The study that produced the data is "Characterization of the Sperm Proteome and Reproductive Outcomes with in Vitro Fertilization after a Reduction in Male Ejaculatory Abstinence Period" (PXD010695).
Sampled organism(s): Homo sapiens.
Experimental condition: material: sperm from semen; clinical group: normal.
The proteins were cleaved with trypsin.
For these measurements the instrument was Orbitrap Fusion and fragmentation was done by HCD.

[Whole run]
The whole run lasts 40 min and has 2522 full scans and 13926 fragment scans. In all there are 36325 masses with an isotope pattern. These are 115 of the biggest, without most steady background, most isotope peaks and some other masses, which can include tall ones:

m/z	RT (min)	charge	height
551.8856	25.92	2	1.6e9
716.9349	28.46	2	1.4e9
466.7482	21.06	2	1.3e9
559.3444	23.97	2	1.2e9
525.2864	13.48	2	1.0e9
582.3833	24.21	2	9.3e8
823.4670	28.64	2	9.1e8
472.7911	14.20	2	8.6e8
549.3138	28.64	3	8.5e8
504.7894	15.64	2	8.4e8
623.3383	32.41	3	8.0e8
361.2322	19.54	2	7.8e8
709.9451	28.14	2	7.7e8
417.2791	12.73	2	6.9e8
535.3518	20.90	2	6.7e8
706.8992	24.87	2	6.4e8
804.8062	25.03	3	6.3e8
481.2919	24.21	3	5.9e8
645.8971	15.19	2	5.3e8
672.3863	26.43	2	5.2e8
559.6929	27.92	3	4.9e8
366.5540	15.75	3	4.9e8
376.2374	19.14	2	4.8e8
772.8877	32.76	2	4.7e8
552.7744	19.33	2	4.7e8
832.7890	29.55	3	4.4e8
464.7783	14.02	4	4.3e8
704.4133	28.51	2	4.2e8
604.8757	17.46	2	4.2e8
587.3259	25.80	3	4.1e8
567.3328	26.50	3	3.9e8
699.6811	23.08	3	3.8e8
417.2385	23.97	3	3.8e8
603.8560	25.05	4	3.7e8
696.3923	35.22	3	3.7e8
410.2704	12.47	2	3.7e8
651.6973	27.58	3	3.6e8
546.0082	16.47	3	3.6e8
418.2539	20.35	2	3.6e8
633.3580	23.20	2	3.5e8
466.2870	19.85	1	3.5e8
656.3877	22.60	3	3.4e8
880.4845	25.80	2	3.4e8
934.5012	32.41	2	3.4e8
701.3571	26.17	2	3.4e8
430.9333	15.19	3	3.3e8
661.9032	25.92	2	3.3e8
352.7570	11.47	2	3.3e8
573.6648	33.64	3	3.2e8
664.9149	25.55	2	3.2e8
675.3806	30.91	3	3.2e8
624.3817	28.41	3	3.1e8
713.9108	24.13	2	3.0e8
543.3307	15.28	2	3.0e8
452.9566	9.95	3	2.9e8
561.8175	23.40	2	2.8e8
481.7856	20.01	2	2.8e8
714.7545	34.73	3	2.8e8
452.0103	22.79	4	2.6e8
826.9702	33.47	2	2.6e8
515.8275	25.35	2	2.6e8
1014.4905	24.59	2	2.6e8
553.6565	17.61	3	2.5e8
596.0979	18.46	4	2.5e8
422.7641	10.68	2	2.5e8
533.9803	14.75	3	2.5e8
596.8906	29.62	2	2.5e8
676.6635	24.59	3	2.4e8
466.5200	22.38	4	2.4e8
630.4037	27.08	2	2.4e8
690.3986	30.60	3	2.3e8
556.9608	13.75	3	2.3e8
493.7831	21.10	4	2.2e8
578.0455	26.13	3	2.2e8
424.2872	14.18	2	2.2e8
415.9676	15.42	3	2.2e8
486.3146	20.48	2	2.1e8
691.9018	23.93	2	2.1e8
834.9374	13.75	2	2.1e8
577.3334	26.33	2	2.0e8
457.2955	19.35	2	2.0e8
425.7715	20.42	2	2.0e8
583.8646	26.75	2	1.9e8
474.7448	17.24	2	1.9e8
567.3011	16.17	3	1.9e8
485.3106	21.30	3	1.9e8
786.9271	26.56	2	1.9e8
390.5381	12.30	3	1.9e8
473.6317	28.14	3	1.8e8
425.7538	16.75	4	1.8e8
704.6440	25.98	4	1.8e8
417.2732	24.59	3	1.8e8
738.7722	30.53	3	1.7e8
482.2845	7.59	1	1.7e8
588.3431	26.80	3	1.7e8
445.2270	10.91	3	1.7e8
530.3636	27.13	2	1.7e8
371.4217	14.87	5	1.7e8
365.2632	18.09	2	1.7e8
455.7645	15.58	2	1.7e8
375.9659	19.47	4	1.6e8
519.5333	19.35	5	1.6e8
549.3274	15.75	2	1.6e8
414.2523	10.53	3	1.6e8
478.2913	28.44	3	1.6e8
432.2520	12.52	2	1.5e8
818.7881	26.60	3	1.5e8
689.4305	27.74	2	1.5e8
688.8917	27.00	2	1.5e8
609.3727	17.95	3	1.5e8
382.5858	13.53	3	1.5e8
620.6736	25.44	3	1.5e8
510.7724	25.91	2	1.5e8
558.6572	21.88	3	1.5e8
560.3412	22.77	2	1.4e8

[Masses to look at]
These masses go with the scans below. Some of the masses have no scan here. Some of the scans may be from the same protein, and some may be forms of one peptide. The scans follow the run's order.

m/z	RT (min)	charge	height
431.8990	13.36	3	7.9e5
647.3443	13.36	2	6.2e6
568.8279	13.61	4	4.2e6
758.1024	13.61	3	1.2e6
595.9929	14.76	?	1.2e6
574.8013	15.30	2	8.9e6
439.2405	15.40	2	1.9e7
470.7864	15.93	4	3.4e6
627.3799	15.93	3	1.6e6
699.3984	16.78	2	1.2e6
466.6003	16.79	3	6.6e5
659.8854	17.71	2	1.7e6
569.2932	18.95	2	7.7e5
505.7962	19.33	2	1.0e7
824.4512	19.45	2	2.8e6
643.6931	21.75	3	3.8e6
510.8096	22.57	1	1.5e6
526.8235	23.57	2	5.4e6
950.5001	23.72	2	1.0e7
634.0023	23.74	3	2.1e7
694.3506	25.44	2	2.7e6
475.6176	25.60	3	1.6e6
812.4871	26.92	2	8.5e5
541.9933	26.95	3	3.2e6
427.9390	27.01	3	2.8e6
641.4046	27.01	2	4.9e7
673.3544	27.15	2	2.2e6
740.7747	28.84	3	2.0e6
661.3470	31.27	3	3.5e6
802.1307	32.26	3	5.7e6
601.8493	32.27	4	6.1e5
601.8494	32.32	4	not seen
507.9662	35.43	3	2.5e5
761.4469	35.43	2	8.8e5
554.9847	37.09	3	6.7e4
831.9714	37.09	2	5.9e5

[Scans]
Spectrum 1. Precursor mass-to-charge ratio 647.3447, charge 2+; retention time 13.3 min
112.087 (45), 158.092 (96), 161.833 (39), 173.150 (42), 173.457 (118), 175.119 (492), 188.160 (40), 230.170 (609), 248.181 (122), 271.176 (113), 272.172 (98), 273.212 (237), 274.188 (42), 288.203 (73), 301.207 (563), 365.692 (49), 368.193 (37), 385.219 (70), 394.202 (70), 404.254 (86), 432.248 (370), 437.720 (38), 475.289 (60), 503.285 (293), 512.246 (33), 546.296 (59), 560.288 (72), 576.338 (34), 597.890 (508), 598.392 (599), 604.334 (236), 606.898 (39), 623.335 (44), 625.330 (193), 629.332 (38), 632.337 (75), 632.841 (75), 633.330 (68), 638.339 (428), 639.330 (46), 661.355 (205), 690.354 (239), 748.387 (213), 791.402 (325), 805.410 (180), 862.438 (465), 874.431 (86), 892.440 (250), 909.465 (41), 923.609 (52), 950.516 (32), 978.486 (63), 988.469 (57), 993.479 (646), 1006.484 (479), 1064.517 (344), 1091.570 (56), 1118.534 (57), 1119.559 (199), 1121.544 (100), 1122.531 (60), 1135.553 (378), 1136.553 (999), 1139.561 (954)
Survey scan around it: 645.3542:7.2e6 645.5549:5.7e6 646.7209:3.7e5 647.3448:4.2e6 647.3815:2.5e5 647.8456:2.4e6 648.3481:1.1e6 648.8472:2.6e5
Interpreted peaks: 175.12: y1, 288.20: y2, 546.30: y5, 633.33: y6, 690.35: y7, 791.40: y8, 862.44: y9, 993.48: y10, 301.21: b1, 432.25: b2, 503.29: b3, 604.33: b4, 661.36: b5, 748.39: b6, 805.41: b7, 892.44: b8, 1006.48: b9, 1119.56: b10, 158.09: y1-NH3, 271.18: y2-NH3, 385.22: y3-NH3, 874.43: b8-H2O, 988.47: b9-H2O, 273.21: a1, 404.25: a2, 475.29: a3, 576.34: a4, 978.49: a9, 1091.57: a10, 638.34: parent-H2O²⁺, 112.09: imm(R-NH3), 230.17: whole tag
Plausible peptides:
1) [+229.1629]-AMATGSGSNLR (prob. 99%)
From: Protein FAM209A (FAM209A, Q5JX71)

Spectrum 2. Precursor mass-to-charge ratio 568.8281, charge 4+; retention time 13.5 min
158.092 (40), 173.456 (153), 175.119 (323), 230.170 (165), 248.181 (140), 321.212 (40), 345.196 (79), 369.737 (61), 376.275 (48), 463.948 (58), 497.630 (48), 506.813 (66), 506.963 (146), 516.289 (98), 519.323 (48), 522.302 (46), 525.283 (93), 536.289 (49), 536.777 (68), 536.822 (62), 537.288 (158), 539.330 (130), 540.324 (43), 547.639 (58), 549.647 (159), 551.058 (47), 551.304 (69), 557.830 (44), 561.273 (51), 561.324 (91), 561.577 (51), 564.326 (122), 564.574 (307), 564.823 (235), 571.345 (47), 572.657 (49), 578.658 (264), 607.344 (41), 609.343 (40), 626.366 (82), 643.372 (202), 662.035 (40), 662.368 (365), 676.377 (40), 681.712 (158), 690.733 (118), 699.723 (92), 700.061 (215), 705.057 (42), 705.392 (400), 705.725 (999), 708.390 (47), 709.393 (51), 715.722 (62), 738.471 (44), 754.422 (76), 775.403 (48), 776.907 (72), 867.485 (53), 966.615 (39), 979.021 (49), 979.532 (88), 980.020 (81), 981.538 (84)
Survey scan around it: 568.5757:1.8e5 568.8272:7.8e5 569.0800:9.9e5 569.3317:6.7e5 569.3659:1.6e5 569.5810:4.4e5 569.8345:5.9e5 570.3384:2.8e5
Interpreted peaks: 175.12: y1, 539.33: y5, 626.37: y6, 754.42: y7, 571.35: y11³⁺, 345.20: b1, 561.27: b3, 463.95: b6³⁺, 506.96: b7³⁺, 549.65: b8³⁺, 867.49: b9²⁺, 578.66: b9³⁺, 662.37: b12³⁺, 700.06: b13³⁺, 158.09: y1-NH3, 522.30: y5-NH3, 609.34: y6-NH3, 564.33: parent-H2O⁴⁺, 564.57: parent-NH3⁴⁺, 230.17: whole tag, 564.82: parent-NH3⁴⁺ iso1
Plausible peptides:
1) [+229.1629]-DSEK[+229.1629]NK[+229.1629]EQSPPGLR (prob. 99%)
From: Protein FAM209A (FAM209A, Q5JX71) (or a close relative)

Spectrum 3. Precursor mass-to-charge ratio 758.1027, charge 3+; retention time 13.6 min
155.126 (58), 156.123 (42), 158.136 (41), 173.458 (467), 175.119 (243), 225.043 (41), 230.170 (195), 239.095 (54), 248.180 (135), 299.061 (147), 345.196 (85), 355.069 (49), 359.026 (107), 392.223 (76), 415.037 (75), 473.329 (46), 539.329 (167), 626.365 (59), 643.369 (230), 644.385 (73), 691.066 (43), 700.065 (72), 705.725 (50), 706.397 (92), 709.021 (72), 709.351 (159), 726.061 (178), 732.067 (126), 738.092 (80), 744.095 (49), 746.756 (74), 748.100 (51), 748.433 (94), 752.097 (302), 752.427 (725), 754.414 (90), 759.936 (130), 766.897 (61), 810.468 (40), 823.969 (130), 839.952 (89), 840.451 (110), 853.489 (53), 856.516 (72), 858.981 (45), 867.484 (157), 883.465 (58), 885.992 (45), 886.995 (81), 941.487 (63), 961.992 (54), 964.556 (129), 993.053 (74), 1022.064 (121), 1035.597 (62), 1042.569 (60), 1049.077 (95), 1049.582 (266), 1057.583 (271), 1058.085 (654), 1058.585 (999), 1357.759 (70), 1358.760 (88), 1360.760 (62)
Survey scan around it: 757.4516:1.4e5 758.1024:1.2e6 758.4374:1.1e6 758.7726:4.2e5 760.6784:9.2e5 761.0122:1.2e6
The same neutral mass as scan 2, at another charge and at about the same time. Shared peaks include scan 2's b1, b9²⁺, y1, y5, y6 and y7.
Interpreted peaks: 175.12: y1, 539.33: y5, 626.37: y6, 754.41: y7, 883.47: y8, 856.52: y11²⁺, 643.37: y13³⁺, 345.20: b1, 759.94: b7²⁺, 823.97: b8²⁺, 867.48: b9²⁺, 964.56: b11²⁺, 993.05: b12²⁺, 1049.58: b13²⁺, 858.98: b9-NH3²⁺, 752.10: parent-H2O³⁺, 752.43: parent-NH3³⁺, 230.17: whole tag
Plausible peptides:
1) [+229.1629]-DSEK[+229.1629]NK[+229.1629]EQSPPGLR (prob. 99%)
From: Protein FAM209A (FAM209A, Q5JX71) (or a close relative)

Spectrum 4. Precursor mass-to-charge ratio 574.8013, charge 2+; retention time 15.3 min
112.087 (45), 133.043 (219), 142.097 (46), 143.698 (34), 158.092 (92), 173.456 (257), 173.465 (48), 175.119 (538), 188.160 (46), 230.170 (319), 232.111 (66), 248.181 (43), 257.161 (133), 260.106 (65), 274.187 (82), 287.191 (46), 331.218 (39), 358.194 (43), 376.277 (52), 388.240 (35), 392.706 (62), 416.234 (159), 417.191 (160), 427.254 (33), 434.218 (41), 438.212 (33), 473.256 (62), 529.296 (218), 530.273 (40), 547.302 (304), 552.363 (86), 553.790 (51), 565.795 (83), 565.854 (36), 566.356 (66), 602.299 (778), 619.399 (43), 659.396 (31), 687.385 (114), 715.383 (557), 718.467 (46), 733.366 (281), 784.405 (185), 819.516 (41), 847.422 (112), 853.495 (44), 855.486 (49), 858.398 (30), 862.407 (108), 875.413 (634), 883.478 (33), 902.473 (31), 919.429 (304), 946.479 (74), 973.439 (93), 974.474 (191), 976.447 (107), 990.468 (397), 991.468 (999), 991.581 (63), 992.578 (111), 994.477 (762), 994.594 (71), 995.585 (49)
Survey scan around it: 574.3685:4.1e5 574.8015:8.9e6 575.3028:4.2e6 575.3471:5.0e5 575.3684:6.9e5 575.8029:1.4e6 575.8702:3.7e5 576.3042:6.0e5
Interpreted peaks: 175.12: y1, 274.19: y2, 434.22: y3, 547.30: y4, 733.37: y6, 862.41: y7, 287.19: b1, 416.23: b2, 473.26: b3, 602.30: b4, 715.38: b5, 875.41: b6, 974.47: b7, 158.09: y1-NH3, 257.16: y2-NH3, 417.19: y3-NH3, 530.27: y4-NH3, 388.24: a2, 687.39: a5, 847.42: a6, 565.80: parent-H2O²⁺, 232.11: int. C[+57.0215]V-CO, 260.11: int. C[+57.0215]V, 112.09: imm(R-NH3), 133.04: imm(C(cam)), 230.17: whole tag
Plausible peptides:
1) [+229.1629]-GEGEIC[+57.0215]VR (prob. 99%)
From: Long-chain-fatty-acid--CoA ligase 6 (ACSL6, Q9UKU0)

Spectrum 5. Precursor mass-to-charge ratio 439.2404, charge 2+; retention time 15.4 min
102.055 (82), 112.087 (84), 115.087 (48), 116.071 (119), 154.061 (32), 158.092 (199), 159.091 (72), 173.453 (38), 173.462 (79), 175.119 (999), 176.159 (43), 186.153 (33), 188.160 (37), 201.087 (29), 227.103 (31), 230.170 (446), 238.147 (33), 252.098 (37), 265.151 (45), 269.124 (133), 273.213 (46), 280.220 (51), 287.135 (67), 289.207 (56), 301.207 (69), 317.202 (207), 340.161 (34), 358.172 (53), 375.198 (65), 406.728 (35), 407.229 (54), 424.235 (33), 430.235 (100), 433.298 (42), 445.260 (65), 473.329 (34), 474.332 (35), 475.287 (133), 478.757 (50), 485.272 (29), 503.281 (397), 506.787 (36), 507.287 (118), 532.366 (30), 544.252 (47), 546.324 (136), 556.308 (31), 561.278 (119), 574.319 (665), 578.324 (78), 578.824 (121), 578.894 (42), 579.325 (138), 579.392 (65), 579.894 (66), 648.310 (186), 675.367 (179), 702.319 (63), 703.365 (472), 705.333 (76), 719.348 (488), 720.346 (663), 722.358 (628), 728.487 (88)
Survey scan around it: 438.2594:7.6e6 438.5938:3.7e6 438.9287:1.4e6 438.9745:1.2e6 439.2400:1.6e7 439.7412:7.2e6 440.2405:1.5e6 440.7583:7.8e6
Interpreted peaks: no ion series assigned
Plausible peptides: unknown

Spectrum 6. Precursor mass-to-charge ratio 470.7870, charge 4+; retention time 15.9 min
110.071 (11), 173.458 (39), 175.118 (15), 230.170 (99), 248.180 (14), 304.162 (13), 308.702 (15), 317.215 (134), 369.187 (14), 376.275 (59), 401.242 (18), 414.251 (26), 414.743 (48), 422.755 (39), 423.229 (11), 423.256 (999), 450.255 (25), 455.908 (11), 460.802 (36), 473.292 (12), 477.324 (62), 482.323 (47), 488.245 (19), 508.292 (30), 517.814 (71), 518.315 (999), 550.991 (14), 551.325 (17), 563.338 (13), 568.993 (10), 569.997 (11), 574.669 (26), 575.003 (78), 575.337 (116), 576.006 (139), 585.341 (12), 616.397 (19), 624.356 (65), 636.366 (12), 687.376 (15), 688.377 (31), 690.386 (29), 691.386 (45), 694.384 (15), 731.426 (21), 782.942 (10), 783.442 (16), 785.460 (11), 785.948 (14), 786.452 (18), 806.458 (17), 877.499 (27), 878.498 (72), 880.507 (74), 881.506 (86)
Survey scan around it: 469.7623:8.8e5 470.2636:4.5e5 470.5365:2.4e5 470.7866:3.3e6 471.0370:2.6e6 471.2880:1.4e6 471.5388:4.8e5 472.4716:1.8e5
Interpreted peaks: 376.28: y1, 477.32: y2, 317.22: y3²⁺, 423.26: y5²⁺, 450.26: b2, 563.34: b3, 460.80: b4²⁺, 518.32: b5²⁺, 624.36: b7²⁺, 616.40: y3-NH3, 308.70: y3-NH3²⁺, 731.43: y4-NH3, 414.25: y5-H2O²⁺, 414.74: y5-NH3²⁺, 369.19: int. PDR, 473.29: int. K[+229.1629]D, 230.17: whole tag
Plausible peptides:
1) [+229.1629]-GYLK[+229.1629]DPDRTK[+229.1629] (prob. 99%)
From: Long-chain-fatty-acid--CoA ligase 6 (ACSL6, Q9UKU0)

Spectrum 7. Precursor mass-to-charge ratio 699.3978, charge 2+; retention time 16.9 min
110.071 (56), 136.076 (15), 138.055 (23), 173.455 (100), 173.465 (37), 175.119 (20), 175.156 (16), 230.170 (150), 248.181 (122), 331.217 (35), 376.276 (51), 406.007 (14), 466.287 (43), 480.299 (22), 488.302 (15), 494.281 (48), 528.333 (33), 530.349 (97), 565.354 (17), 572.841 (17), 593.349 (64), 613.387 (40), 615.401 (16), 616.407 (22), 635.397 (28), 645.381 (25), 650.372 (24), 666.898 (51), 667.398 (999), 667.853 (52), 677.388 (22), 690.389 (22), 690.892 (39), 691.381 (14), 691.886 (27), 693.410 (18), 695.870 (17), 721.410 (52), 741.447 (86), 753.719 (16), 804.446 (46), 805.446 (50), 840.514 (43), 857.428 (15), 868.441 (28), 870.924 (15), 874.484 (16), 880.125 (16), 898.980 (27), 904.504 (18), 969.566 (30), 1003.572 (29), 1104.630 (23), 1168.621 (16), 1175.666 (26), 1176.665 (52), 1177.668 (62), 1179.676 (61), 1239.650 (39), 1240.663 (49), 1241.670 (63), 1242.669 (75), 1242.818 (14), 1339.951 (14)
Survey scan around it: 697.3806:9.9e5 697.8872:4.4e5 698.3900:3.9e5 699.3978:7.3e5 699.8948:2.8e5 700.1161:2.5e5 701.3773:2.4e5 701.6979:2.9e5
Interpreted peaks: 376.28: y1, 530.35: y3, 677.39: y4, 805.45: y6, 904.50: y7, 331.22: b1, 494.28: b2, 593.35: b3, 650.37: b4, 721.41: b5, 868.44: b6, 613.39: y4-CH4SO, 741.45: y6-CH4SO, 840.51: y7-CH4SO, 1003.57: y8-CH4SO, 804.45: b6-CH4SO, 466.29: a2, 565.35: a3, 693.41: a5, 667.40: parent-CH4SO²⁺, 690.39: parent-H2O²⁺, 136.08: imm(Y), 230.17: whole tag
Plausible peptides:
1) [+229.1629]-TYVGAM[+15.9949]PGK[+229.1629] (prob. 99%)
From: Lon protease homolog, mitochondrial (LONP1, P36776)

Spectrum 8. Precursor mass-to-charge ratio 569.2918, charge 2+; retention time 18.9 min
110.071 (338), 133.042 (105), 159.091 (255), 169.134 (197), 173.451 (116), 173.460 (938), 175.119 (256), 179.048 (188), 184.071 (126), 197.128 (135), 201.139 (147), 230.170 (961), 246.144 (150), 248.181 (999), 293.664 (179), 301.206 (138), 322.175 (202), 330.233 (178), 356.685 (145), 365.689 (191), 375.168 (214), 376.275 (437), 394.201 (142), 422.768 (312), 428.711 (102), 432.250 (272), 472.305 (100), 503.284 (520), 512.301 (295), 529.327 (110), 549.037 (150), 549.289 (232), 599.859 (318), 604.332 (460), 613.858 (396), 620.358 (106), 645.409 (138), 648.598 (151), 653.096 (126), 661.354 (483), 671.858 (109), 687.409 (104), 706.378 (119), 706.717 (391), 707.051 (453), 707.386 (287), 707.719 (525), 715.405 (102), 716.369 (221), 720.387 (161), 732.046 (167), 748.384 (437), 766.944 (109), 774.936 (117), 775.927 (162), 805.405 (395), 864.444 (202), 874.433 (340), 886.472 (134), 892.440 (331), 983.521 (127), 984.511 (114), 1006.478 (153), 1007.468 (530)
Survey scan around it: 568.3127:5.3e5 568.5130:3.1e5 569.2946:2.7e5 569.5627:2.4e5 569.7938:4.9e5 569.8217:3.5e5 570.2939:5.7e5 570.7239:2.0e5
Relative to scan 1, this peptide measures about 156.11 Da lighter. Shared peaks include that scan's b2, b3, b4, b5, b6, b7, b8 and b9.
Interpreted peaks: 246.14: y2, 301.21: b1, 432.25: b2, 503.28: b3, 604.33: b4, 661.35: b5, 748.38: b6, 805.41: b7, 892.44: b8, 1006.48: b9, 874.43: b8-H2O, 720.39: a6, 864.44: a8, 230.17: whole tag
Plausible peptides:
1) [+229.1629]-AMATGSGSNL (prob. 99%)
From: Protein FAM209A (FAM209A, Q5JX71) (or a close relative)

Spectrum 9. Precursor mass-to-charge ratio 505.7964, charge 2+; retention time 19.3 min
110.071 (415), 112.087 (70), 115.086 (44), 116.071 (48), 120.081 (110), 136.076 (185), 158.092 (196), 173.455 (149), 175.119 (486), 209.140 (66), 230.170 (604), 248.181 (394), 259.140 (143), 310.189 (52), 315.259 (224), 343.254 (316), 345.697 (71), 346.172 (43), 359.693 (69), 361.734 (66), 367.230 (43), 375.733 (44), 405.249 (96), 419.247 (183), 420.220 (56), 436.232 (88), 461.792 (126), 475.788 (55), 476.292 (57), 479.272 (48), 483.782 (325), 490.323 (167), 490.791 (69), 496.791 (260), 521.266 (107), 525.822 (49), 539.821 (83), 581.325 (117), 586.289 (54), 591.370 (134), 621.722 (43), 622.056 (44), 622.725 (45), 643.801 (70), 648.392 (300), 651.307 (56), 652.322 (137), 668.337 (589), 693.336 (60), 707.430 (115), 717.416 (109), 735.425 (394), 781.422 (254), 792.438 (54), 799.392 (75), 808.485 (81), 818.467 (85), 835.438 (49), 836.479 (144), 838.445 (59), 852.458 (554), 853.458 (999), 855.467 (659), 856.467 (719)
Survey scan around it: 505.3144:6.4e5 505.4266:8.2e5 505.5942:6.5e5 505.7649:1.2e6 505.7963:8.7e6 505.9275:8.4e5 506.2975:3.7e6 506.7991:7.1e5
Interpreted peaks: 175.12: y1, 420.22: y4, 521.27: y5, 668.34: y6, 343.25: b1, 490.32: b2, 591.37: b3, 648.39: b4, 735.43: b5, 836.48: b6, 158.09: y1-NH3, 259.14: y2-NH3, 346.17: y3-NH3, 651.31: y6-NH3, 717.42: b5-H2O, 818.47: b6-H2O, 315.26: a1, 707.43: a5, 496.79: parent-H2O²⁺, 112.09: imm(R-NH3), 120.08: imm(F), 230.17: whole tag
Plausible peptides:
1) [+229.1629]-IFTGSTR (prob. 99%)
From: Brefeldin A-inhibited guanine nucleotide-exchange protein 2 (ARFGEF2, Q9Y6D5) (or a close relative)

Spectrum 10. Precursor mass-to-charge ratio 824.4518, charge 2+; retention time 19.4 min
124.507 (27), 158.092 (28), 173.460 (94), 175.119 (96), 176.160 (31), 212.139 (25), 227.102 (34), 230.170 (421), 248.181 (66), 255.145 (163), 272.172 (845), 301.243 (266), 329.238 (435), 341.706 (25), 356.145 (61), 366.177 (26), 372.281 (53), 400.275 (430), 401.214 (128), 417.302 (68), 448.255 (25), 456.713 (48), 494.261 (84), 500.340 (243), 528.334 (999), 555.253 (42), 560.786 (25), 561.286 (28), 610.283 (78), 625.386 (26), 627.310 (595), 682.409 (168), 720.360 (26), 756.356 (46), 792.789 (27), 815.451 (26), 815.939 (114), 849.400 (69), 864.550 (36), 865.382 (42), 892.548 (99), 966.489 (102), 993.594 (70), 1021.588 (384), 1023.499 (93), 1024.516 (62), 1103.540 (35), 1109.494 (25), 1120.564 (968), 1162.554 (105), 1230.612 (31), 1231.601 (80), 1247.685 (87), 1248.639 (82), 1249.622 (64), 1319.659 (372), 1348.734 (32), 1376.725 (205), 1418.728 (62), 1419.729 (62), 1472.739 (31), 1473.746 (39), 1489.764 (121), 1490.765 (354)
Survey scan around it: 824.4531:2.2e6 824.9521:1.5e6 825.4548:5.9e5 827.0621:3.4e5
Interpreted peaks: 175.12: y1, 272.17: y2, 401.21: y3, 627.31: y5, 756.36: y6, 966.49: y8, 1120.56: y10, 560.79: y10²⁺, 1319.66: y12, 329.24: b1, 400.28: b2, 528.33: b3, 625.39: b4, 682.41: b5, 892.55: b7, 1021.59: b8, 1247.69: b10, 1376.73: b11, 158.09: y1-NH3, 255.15: y2-NH3, 610.28: y5-NH3, 1103.54: y10-NH3, 1230.61: y11-H2O, 1231.60: y11-NH3, 301.24: a1, 372.28: a2, 500.34: a3, 864.55: a7, 993.59: a8, 1348.73: a11, 815.45: parent-H2O²⁺, 815.94: parent-NH3²⁺, 227.10: int. EP, 356.15: int. EPE, 494.26: int. PGPLE, 230.17: whole tag, 561.29: y10²⁺ iso1
Plausible peptides:
1) [+229.1629]-VAQPGPLEPEEPR (prob. 99%)
From: DDRGK domain-containing protein 1 (DDRGK1, Q96HY6)

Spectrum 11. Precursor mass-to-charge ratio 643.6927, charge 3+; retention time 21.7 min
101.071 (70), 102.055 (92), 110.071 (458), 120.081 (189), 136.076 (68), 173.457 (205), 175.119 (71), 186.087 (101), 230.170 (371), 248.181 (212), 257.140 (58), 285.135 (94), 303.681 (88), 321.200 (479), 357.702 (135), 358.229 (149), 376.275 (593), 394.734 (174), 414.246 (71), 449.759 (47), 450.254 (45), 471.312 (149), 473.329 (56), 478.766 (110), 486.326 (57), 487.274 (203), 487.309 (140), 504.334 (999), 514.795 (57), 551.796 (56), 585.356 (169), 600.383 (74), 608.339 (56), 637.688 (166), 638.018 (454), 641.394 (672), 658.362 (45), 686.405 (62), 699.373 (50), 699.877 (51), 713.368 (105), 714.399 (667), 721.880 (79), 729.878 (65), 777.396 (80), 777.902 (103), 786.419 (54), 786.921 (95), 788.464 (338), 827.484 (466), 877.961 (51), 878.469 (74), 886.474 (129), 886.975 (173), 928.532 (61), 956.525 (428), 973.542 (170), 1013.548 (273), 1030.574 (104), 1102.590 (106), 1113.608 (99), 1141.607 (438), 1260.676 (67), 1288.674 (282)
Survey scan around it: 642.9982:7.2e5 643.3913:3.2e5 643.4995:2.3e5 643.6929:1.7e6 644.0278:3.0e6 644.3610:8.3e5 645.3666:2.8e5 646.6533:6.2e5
Interpreted peaks: 376.28: y1, 504.33: y2, 641.39: y3, 321.20: y3²⁺, 788.46: y4, 394.73: y4²⁺, 973.54: y6, 487.27: y6²⁺, 1102.59: y7, 551.80: y7²⁺, 608.34: y8²⁺, 729.88: y10²⁺, 786.42: y11²⁺, 358.23: b1, 471.31: b2, 585.36: b3, 714.40: b4, 827.48: b5, 956.53: b6, 1013.55: b7, 1141.61: b8, 1288.67: b9, 713.37: b10²⁺, 777.40: b11²⁺, 486.33: y2-H2O, 487.31: y2-NH3, 450.25: y5-NH3²⁺, 478.77: y6-NH3²⁺, 686.41: a4, 928.53: a6, 1113.61: a8, 1260.68: a9, 637.69: parent-H2O³⁺, 638.02: parent-NH3³⁺, 186.09: int. GQ, 257.14: int. FH-CO, 285.14: int. FH, 101.07: imm(Q), 102.06: imm(E), 110.07: imm(H), 120.08: imm(F), 230.17: whole tag, 777.90: b11²⁺ iso1, 786.92: y11²⁺ iso1
Plausible peptides:
1) [+229.1629]-QINELEGQFHQK[+229.1629] (prob. 99%)
From: Basal body-orientation factor 1 (BBOF1, Q8ND07)

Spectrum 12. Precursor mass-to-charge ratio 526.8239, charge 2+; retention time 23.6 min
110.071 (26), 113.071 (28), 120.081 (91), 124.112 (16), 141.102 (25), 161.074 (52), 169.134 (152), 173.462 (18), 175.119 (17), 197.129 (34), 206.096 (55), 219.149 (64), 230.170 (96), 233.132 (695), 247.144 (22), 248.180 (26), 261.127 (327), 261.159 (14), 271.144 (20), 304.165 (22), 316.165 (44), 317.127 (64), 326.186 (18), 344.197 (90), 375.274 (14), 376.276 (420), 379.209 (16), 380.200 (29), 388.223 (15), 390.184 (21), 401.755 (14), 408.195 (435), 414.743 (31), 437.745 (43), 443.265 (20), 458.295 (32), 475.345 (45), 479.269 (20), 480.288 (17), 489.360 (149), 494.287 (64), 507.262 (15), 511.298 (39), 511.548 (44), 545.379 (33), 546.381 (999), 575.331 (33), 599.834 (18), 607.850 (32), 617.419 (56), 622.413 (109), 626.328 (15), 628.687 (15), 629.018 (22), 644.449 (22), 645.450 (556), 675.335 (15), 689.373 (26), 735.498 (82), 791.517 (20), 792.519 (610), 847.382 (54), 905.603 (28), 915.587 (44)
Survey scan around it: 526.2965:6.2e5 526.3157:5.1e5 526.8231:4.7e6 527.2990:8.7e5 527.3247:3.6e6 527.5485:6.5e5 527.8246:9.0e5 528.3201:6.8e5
Interpreted peaks: 376.28: y1, 489.36: y2, 546.38: y3, 645.45: y4, 792.52: y5, 905.60: y6, 261.13: b2, 408.20: b3, 507.26: b4, 197.13: b2-CH4SO, 344.20: b3-CH4SO, 390.18: b3-H2O, 443.27: b4-CH4SO, 233.13: a2, 380.20: a3, 479.27: a4, 219.15: int. FV-CO, 247.14: int. FV, 261.16: int. IF, 304.17: int. FVG, 120.08: imm(F), 230.17: whole tag
Plausible peptides:
1) M[+15.9949]IFVGIK[+229.1629] (prob. 99%)
From: Cytochrome c (CYCS, P99999)

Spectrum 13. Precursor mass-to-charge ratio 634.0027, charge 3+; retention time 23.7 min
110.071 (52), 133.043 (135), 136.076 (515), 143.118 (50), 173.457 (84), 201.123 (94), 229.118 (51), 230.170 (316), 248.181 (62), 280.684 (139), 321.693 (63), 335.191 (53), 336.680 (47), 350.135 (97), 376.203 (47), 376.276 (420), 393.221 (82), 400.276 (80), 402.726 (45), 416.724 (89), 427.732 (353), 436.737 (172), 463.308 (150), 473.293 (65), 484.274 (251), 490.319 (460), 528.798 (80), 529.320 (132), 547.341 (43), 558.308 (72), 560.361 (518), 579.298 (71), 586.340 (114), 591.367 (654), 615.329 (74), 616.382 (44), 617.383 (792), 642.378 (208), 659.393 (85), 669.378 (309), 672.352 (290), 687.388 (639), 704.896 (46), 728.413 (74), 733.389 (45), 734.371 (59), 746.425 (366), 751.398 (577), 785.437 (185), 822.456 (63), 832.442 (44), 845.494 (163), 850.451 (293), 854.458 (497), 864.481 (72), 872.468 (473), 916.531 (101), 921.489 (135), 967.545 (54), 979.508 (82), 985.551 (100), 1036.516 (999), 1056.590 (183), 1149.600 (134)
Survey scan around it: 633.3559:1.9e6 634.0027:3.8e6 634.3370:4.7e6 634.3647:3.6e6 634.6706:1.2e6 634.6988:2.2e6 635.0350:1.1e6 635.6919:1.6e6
Interpreted peaks: 376.28: y1, 490.32: y2, 591.37: y3, 751.40: y4, 376.20: y4²⁺, 864.48: y5, 979.51: y6, 400.28: b2, 529.32: b3, 586.34: b4, 687.39: b5, 850.45: b6, 921.49: b7, 1036.52: b8, 1149.60: b9, 473.29: y2-NH3, 733.39: y4-H2O, 734.37: y4-NH3, 669.38: b5-H2O, 832.44: b6-H2O, 659.39: a5, 822.46: a6, 201.12: int. DL-CO, 229.12: int. DL, 350.14: int. YAD, 133.04: imm(C(cam)), 136.08: imm(Y), 230.17: whole tag
Plausible peptides:
1) [+229.1629]-GIEGTYADLC[+57.0215]TNK[+229.1629] (prob. 99%)
From: Long-chain-fatty-acid--CoA ligase 6 (ACSL6, Q9UKU0)

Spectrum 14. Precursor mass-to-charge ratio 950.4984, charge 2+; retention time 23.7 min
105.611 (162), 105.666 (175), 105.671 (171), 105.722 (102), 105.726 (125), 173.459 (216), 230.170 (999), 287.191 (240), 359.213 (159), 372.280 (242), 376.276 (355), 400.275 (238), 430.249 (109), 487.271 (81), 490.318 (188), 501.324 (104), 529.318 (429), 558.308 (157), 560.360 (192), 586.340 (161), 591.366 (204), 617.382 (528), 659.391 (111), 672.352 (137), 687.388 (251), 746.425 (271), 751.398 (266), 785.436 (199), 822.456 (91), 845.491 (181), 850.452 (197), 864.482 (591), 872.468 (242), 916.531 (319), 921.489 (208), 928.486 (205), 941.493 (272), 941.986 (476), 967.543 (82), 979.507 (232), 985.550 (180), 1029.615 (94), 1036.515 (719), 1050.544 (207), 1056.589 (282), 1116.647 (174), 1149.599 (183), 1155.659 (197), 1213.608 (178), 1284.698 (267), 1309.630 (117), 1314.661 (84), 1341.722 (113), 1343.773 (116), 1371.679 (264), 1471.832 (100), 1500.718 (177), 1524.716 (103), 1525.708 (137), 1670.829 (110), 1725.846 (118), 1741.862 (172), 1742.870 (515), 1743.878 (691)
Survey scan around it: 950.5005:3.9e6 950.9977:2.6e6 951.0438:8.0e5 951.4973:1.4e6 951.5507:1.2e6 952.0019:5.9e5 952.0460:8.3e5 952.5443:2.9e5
Same neutral mass as scan 13, in a different charge state and at about the same time. Recurring here: scan 13's b8, b9, y1, y2, y3, y4, y5 and y6.
Interpreted peaks: 376.28: y1, 490.32: y2, 591.37: y3, 751.40: y4, 864.48: y5, 979.51: y6, 1050.54: y7, 1213.61: y8, 1314.66: y9, 1371.68: y10, 1500.72: y11, 287.19: b1, 400.28: b2, 529.32: b3, 586.34: b4, 687.39: b5, 850.45: b6, 921.49: b7, 1036.52: b8, 1149.60: b9, 1309.63: b10, 1524.72: b12, 372.28: a2, 501.32: a3, 659.39: a5, 822.46: a6, 941.49: parent-H2O²⁺, 941.99: parent-NH3²⁺, 230.17: whole tag, 1525.71: b12 iso1
Plausible peptides:
1) [+229.1629]-GIEGTYADLC[+57.0215]TNK[+229.1629] (prob. 99%)
From: Long-chain-fatty-acid--CoA ligase 6 (ACSL6, Q9UKU0)

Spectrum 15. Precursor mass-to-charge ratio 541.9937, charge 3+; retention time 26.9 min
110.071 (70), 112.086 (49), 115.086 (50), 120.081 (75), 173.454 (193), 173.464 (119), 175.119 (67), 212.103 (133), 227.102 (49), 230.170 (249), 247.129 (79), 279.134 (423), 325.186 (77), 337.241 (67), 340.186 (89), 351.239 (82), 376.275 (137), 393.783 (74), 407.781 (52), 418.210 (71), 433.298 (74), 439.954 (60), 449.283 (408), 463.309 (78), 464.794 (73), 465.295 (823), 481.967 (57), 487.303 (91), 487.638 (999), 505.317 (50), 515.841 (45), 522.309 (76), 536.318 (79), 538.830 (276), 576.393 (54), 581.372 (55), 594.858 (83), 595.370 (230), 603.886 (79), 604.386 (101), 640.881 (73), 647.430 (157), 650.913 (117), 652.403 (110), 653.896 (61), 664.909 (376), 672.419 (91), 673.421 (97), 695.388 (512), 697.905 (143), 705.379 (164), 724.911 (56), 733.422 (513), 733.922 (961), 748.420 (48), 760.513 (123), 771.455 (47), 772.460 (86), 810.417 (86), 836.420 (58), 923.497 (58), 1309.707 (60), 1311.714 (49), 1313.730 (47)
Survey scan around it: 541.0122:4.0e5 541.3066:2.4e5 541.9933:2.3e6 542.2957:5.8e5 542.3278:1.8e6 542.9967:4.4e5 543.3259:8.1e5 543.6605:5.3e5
Interpreted peaks: 279.13: y2, 695.39: y5, 810.42: y6, 923.50: y7, 640.88: y8²⁺, 351.24: b2²⁺, 407.78: b3²⁺, 465.30: b4²⁺, 538.83: b5²⁺, 595.37: b6²⁺, 673.42: b7²⁺, 418.21: y3-NH3, 664.91: b7-NH3²⁺, 536.32: parent-NH3³⁺, 112.09: imm(R-NH3), 120.08: imm(F), 230.17: whole tag
Plausible peptides:
1) [+229.1629]-NK[+229.1629]LDFLRPY (prob. 99%)
From: Proteasome subunit beta type-7 (PSMB7, Q99436)

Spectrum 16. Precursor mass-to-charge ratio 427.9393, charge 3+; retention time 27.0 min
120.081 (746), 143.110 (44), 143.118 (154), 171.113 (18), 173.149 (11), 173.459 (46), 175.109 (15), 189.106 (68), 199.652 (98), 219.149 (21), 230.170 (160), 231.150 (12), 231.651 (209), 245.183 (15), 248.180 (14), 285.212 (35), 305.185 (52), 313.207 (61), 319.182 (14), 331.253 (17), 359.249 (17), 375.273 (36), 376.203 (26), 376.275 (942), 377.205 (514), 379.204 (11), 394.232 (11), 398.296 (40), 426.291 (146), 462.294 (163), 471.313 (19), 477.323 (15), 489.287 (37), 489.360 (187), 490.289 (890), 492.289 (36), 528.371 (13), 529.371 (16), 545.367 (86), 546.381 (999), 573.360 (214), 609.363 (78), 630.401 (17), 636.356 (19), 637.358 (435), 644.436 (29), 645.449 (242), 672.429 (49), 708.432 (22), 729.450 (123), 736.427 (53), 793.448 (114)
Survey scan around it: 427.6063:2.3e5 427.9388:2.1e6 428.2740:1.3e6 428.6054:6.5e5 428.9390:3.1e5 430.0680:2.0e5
Compared with scan 12, the neutral mass is about 229.16 Da heavier. Shared peaks include that scan's y1, y2, y3 and y4. Shifted by that mass: that scan's b2 to 490.29, b3 to 637.36, b4 to 736.43.
Interpreted peaks: 376.28: y1, 489.36: y2, 245.18: y2²⁺, 546.38: y3, 645.45: y4, 377.21: b1, 490.29: b2, 637.36: b3, 736.43: b4, 793.45: b5, 359.25: y1-NH3, 528.37: y3-H2O, 426.29: b2-CH4SO, 573.36: b3-CH4SO, 672.43: b4-CH4SO, 729.45: b5-CH4SO, 462.29: a2, 609.36: a3, 708.43: a4, 143.12: int. GI-CO, 171.11: int. GI, 120.08: imm(F), 230.17: whole tag
Plausible peptides:
1) [+229.1629]-M[+15.9949]IFVGIK[+229.1629] (prob. 99%)
From: Cytochrome c (CYCS, P99999)

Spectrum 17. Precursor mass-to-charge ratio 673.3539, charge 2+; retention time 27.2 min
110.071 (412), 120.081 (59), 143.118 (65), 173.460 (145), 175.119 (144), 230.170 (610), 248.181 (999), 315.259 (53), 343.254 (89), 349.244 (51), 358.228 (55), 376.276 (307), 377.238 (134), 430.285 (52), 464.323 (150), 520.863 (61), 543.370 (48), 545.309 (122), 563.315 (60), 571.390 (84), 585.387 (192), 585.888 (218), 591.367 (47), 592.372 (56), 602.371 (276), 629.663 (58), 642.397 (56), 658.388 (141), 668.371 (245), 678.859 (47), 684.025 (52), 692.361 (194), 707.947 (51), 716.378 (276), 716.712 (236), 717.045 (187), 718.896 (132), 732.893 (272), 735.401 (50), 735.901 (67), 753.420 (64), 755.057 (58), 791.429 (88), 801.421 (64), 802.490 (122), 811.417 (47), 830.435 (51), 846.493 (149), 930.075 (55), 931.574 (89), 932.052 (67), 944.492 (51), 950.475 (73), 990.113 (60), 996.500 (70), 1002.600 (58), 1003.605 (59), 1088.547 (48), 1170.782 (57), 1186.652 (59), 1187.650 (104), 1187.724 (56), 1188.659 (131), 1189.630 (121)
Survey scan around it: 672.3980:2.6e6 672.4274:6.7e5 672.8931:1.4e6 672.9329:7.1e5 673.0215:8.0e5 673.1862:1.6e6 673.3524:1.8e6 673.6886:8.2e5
Interpreted peaks: no ion series assigned
Plausible peptides: not identified

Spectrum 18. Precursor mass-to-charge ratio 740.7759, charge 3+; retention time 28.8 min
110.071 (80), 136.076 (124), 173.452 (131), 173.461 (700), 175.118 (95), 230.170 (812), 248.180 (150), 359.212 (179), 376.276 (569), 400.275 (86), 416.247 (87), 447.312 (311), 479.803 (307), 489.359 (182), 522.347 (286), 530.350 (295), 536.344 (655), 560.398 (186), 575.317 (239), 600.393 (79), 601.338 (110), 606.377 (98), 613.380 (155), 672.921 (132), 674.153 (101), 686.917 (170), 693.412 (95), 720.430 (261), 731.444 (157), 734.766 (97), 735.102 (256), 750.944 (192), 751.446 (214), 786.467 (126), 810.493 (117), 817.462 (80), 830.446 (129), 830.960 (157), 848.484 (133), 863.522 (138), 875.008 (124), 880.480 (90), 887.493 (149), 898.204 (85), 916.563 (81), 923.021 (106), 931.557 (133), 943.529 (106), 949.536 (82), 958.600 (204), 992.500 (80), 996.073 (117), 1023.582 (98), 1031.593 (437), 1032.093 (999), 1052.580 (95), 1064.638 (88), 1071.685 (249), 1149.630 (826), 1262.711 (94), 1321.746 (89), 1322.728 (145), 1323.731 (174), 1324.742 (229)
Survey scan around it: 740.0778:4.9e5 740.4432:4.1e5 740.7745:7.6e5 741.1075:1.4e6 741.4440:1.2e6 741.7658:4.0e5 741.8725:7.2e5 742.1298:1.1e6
Interpreted peaks: 376.28: y1, 447.31: y2, 560.40: y3, 720.43: y4, 848.48: y5, 1052.58: y7, 1149.63: y8, 575.32: y8²⁺, 1262.71: y9, 810.49: y10²⁺, 875.01: y11²⁺, 931.56: y12²⁺, 359.21: b1, 601.34: b3, 958.60: b4, 479.80: b4²⁺, 1071.69: b5, 536.34: b5²⁺, 613.38: b7²⁺, 686.92: b8²⁺, 750.94: b9²⁺, 830.96: b10²⁺, 887.49: b11²⁺, 923.02: b12²⁺, 734.77: parent-H2O³⁺, 735.10: parent-NH3³⁺, 600.39: int. LEK[+229.1629], 230.17: whole tag, 751.45: b9²⁺ iso1
Plausible peptides:
1) [+229.1629]-ELEK[+229.1629]IPGFQC[+57.0215]LAK[+229.1629] (prob. 99%)
From: Serine hydrolase RBBP9 (RBBP9, O75884)

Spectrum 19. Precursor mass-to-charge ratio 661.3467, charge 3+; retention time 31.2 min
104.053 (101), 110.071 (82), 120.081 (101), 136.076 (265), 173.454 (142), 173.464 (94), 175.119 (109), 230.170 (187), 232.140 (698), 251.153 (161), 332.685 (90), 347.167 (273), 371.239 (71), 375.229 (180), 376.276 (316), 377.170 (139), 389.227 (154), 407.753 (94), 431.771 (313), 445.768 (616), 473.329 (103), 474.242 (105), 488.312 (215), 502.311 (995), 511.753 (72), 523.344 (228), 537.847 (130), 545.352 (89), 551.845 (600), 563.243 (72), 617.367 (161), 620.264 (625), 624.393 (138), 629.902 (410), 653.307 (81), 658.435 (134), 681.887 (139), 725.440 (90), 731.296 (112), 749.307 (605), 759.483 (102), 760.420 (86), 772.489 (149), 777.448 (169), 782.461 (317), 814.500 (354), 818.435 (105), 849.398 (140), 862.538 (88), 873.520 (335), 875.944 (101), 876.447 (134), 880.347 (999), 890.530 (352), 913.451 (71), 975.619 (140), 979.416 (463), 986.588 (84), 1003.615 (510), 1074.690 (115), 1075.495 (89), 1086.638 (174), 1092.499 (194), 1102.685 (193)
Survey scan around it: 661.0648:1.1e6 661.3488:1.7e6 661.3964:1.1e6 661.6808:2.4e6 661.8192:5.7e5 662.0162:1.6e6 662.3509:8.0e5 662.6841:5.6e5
Interpreted peaks: 175.12: y1, 232.14: y2, 347.17: y3, 563.24: y5, 620.26: y6, 749.31: y7, 880.35: y8, 979.42: y9, 1092.50: y10, 251.15: b2²⁺, 332.69: b3²⁺, 777.45: b4, 389.23: b4²⁺, 890.53: b5, 445.77: b5²⁺, 1003.62: b6, 502.31: b6²⁺, 1102.69: b7, 551.85: b7²⁺, 617.37: b8²⁺, 681.89: b9²⁺, 818.44: b12²⁺, 875.94: b13²⁺, 731.30: y7-H2O, 760.42: b4-NH3, 986.59: b6-NH3, 862.54: a5, 975.62: a6, 1074.69: a7, 104.05: imm(M), 136.08: imm(Y), 230.17: whole tag, 876.45: b13²⁺ iso1
Plausible peptides:
1) [+229.1629]-RDYLLLVMEGTDDGR (prob. 99%)
From: Adipocyte plasma membrane-associated protein (APMAP, Q9HDC9)

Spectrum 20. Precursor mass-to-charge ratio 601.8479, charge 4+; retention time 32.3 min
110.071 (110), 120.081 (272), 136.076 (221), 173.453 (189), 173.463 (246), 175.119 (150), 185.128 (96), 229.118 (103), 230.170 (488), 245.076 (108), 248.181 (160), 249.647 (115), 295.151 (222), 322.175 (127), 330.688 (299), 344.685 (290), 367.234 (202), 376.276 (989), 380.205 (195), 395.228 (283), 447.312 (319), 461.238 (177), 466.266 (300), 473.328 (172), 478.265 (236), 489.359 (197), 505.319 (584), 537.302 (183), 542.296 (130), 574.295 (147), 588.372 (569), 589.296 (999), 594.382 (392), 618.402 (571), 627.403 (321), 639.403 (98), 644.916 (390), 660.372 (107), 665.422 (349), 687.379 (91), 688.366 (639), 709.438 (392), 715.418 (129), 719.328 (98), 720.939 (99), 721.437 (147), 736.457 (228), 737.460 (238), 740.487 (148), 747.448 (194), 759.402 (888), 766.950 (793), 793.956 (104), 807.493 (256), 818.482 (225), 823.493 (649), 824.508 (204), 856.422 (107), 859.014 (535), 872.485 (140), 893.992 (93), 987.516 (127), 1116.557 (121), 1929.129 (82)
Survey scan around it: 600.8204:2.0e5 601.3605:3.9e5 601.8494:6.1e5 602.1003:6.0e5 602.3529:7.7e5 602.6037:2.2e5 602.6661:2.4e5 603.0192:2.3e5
Interpreted peaks: 376.28: y1, 505.32: y2, 618.40: y3, 747.45: y4, 818.48: y5, 588.37: y6²⁺, 644.92: y7²⁺, 709.44: y8²⁺, 766.95: y9²⁺, 823.49: y10²⁺, 859.01: y11²⁺, 461.24: b2, 589.30: b3, 688.37: b4, 759.40: b5, 872.49: b6, 987.52: b7, 1116.56: b8, 793.96: b10²⁺, 893.99: b12²⁺, 660.37: a4, 185.13: int. AL, 229.12: int. LD, 245.08: int. DE, 715.42: int. DEIK[+229.1629], 230.17: whole tag
Plausible peptides:
1) [+229.1629]-AC[+57.0215]QVALDEIK[+229.1629]AEIEK[+229.1629] (prob. 99%)
From: Brefeldin A-inhibited guanine nucleotide-exchange protein 2 (ARFGEF2, Q9Y6D5)

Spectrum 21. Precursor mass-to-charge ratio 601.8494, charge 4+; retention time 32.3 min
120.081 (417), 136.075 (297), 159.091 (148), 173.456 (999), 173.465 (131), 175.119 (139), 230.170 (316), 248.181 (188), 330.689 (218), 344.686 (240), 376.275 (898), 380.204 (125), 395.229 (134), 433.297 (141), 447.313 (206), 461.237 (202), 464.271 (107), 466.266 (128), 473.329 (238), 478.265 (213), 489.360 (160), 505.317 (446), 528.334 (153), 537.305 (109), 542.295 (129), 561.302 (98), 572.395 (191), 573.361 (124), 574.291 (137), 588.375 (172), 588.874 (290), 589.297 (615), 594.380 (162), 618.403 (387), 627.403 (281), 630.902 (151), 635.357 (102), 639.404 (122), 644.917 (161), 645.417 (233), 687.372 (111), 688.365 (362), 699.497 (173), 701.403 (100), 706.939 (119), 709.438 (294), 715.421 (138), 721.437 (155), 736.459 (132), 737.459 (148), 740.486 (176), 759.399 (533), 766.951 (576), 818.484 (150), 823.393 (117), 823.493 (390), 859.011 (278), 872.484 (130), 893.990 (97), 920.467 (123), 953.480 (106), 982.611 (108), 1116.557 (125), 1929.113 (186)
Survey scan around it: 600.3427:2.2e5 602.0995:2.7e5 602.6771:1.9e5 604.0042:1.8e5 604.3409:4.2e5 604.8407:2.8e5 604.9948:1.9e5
The same precursor as scan 20 and at about the same time. The peaks in common include that scan's y3, y5, y6²⁺, y7²⁺, y8²⁺, y9²⁺, y10²⁺ and y11²⁺.
Interpreted peaks: 376.28: y1, 505.32: y2, 618.40: y3, 818.48: y5, 588.38: y6²⁺, 644.92: y7²⁺, 709.44: y8²⁺, 766.95: y9²⁺, 823.49: y10²⁺, 859.01: y11²⁺, 461.24: b2, 589.30: b3, 688.37: b4, 759.40: b5, 872.48: b6, 1116.56: b8, 893.99: b12²⁺, 561.30: a3, 715.42: int. DEIK[+229.1629], 230.17: whole tag, 645.42: y7²⁺ iso1
Plausible peptides:
1) [+229.1629]-AC[+57.0215]QVALDEIK[+229.1629]AEIEK[+229.1629] (prob. 99%)
From: Brefeldin A-inhibited guanine nucleotide-exchange protein 2 (ARFGEF2, Q9Y6D5)

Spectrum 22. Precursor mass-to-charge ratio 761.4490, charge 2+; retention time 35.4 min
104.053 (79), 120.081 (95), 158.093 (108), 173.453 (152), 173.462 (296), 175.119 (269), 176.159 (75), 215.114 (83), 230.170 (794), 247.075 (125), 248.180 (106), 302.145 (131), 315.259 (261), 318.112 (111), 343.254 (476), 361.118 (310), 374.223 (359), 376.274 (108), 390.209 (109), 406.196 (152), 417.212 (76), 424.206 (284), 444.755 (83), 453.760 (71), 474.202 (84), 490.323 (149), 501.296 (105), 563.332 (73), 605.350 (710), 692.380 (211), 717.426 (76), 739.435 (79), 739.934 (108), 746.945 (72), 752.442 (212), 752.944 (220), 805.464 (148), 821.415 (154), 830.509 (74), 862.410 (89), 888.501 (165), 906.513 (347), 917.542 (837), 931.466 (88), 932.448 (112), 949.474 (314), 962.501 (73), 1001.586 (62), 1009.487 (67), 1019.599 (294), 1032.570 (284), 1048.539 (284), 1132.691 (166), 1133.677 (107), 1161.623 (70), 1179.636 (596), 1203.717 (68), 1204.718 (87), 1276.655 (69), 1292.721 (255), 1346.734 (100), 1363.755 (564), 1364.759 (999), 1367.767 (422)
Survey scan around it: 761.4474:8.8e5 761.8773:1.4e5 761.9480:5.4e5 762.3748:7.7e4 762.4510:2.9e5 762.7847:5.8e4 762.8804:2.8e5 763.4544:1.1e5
Interpreted peaks: 175.12: y1, 390.21: y4, 717.43: y7, 830.51: y8, 917.54: y9, 1032.57: y10, 1179.64: y11, 343.25: b1, 490.32: b2, 605.35: b3, 692.38: b4, 805.46: b5, 906.51: b6, 1019.60: b7, 1132.69: b8, 1203.72: b9, 158.09: y1-NH3, 215.11: y2-NH3, 302.15: y3-NH3, 1161.62: y11-H2O, 888.50: b6-H2O, 1001.59: b7-H2O, 315.26: a1, 752.44: parent-H2O²⁺, 120.08: imm(F), 230.17: whole tag, 752.94: parent-H2O²⁺ iso1, 1204.72: b9 iso1
Plausible peptides:
1) [+229.1629]-LFDSLTLLASGR (prob. 99%)
From: Broad substrate specificity ATP-binding cassette transporter ABCG2 (ABCG2, Q9UNQ0)

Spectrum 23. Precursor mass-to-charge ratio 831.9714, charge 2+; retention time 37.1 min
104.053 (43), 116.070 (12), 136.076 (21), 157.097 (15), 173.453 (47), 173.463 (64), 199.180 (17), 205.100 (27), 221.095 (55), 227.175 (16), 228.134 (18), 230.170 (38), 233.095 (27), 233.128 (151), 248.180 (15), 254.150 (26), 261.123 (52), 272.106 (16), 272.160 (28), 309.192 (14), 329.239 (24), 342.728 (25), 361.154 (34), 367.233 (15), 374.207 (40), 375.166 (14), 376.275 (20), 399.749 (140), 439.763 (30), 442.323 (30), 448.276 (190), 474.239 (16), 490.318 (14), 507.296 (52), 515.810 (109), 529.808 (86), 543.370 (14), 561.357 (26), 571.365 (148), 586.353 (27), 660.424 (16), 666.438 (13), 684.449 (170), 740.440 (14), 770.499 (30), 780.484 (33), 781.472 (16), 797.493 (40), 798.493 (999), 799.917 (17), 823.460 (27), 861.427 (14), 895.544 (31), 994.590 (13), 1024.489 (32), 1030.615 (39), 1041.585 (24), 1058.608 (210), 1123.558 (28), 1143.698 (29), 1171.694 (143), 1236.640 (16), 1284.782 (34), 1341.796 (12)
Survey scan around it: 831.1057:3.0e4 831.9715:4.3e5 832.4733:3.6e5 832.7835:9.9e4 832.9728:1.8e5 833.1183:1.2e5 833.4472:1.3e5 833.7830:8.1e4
Interpreted peaks: 221.10: y2, 329.24: b1, 442.32: b2, 571.37: b3, 684.45: b4, 798.49: b5, 895.54: b6, 1058.61: b7, 1171.69: b8, 1284.78: b9, 1341.80: b10, 361.15: y4-H2O, 474.24: y5-H2O, 666.44: b4-H2O, 780.48: b5-H2O, 781.47: b5-NH3, 1041.59: b7-NH3, 543.37: a3, 770.50: a5, 1030.62: a7, 1143.70: a8, 823.46: parent-NH3²⁺, 199.18: int. LL-CO, 205.10: int. TM-CO, 227.18: int. LL, 228.13: int. IN, 233.10: int. TM, 233.13: int. PY-CO, 254.15: int. LGT-H2O, 261.12: int. PY, 272.16: int. LGT, 374.21: int. PYL, 375.17: int. NPY, 104.05: imm(M), 136.08: imm(Y), 230.17: whole tag
Plausible peptides:
1) [+229.1629]-VIEINPYLLGTMA (prob. 99%)
From: Proteasome subunit beta type-5 (PSMB5, P28074)

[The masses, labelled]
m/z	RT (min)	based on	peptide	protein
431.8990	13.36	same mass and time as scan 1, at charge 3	[+229.1629]-AMATGSGSNLR	FAM209A
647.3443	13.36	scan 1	[+229.1629]-AMATGSGSNLR	FAM209A
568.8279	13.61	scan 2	[+229.1629]-DSEK[+229.1629]NK[+229.1629]EQSPPGLR	FAM209A (or a close relative)
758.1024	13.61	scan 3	[+229.1629]-DSEK[+229.1629]NK[+229.1629]EQSPPGLR	FAM209A (or a close relative)
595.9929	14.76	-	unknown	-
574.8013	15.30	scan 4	[+229.1629]-GEGEIC[+57.0215]VR	ACSL6
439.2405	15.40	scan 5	unknown	-
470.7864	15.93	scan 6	[+229.1629]-GYLK[+229.1629]DPDRTK[+229.1629]	ACSL6
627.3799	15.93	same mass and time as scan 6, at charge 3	[+229.1629]-GYLK[+229.1629]DPDRTK[+229.1629]	ACSL6
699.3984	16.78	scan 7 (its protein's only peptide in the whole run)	[+229.1629]-TYVGAM[+15.9949]PGK[+229.1629]	LONP1 (rests on one peptide)
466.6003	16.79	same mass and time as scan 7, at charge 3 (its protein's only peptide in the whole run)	[+229.1629]-TYVGAM[+15.9949]PGK[+229.1629]	LONP1 (rests on one peptide)
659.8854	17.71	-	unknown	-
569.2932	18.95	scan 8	[+229.1629]-AMATGSGSNL	FAM209A (or a close relative)
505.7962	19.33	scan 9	[+229.1629]-IFTGSTR	ARFGEF2 (or a close relative)
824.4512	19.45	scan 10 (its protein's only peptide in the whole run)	[+229.1629]-VAQPGPLEPEEPR	DDRGK1 (rests on one peptide)
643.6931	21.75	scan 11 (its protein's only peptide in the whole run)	[+229.1629]-QINELEGQFHQK[+229.1629]	BBOF1 (rests on one peptide)
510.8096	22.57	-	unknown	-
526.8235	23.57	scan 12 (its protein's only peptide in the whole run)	M[+15.9949]IFVGIK[+229.1629]	CYCS (rests on one peptide)
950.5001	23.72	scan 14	[+229.1629]-GIEGTYADLC[+57.0215]TNK[+229.1629]	ACSL6
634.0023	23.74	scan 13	[+229.1629]-GIEGTYADLC[+57.0215]TNK[+229.1629]	ACSL6
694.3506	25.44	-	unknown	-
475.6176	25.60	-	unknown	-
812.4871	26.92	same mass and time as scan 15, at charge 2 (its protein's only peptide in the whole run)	[+229.1629]-NK[+229.1629]LDFLRPY	PSMB7 (rests on one peptide)
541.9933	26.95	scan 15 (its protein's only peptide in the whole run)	[+229.1629]-NK[+229.1629]LDFLRPY	PSMB7 (rests on one peptide)
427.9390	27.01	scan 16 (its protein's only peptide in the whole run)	[+229.1629]-M[+15.9949]IFVGIK[+229.1629]	CYCS (rests on one peptide)
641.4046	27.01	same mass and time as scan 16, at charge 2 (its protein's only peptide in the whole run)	[+229.1629]-M[+15.9949]IFVGIK[+229.1629]	CYCS (rests on one peptide)
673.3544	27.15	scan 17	unknown	-
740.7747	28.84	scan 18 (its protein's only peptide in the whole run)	[+229.1629]-ELEK[+229.1629]IPGFQC[+57.0215]LAK[+229.1629]	RBBP9 (rests on one peptide)
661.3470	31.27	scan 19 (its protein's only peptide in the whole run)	[+229.1629]-RDYLLLVMEGTDDGR	APMAP (rests on one peptide)
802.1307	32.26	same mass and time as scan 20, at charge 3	[+229.1629]-AC[+57.0215]QVALDEIK[+229.1629]AEIEK[+229.1629]	ARFGEF2
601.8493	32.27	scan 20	[+229.1629]-AC[+57.0215]QVALDEIK[+229.1629]AEIEK[+229.1629]	ARFGEF2
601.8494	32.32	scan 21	[+229.1629]-AC[+57.0215]QVALDEIK[+229.1629]AEIEK[+229.1629]	ARFGEF2
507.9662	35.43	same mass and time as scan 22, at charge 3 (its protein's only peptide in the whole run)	[+229.1629]-LFDSLTLLASGR	ABCG2 (rests on one peptide)
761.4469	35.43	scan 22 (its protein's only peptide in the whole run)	[+229.1629]-LFDSLTLLASGR	ABCG2 (rests on one peptide)
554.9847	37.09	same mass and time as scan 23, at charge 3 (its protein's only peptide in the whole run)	[+229.1629]-VIEINPYLLGTMA	PSMB5 (rests on one peptide)
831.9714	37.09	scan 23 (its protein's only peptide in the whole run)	[+229.1629]-VIEINPYLLGTMA	PSMB5 (rests on one peptide)

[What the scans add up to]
- Scans 1, 2, 3 and 8: 3 peptides of Protein FAM209A (FAM209A, Q5JX71). These scans cover residues 78-91 and 136-146 of its 171 residues. 2 of the peptides could also come from a close relative.
- Scans 4, 6, 13 and 14: 3 peptides of Long-chain-fatty-acid--CoA ligase 6 (ACSL6, Q9UKU0). These scans cover residues 504-511, 518-527 and 616-628 of its 697 residues.
- Scans 9, 20 and 21: 2 peptides of Brefeldin A-inhibited guanine nucleotide-exchange protein 2 (ARFGEF2, Q9Y6D5). These scans cover residues 35-49 and 1075-1081 of its 1785 residues. 1 of the peptides could also come from a close relative.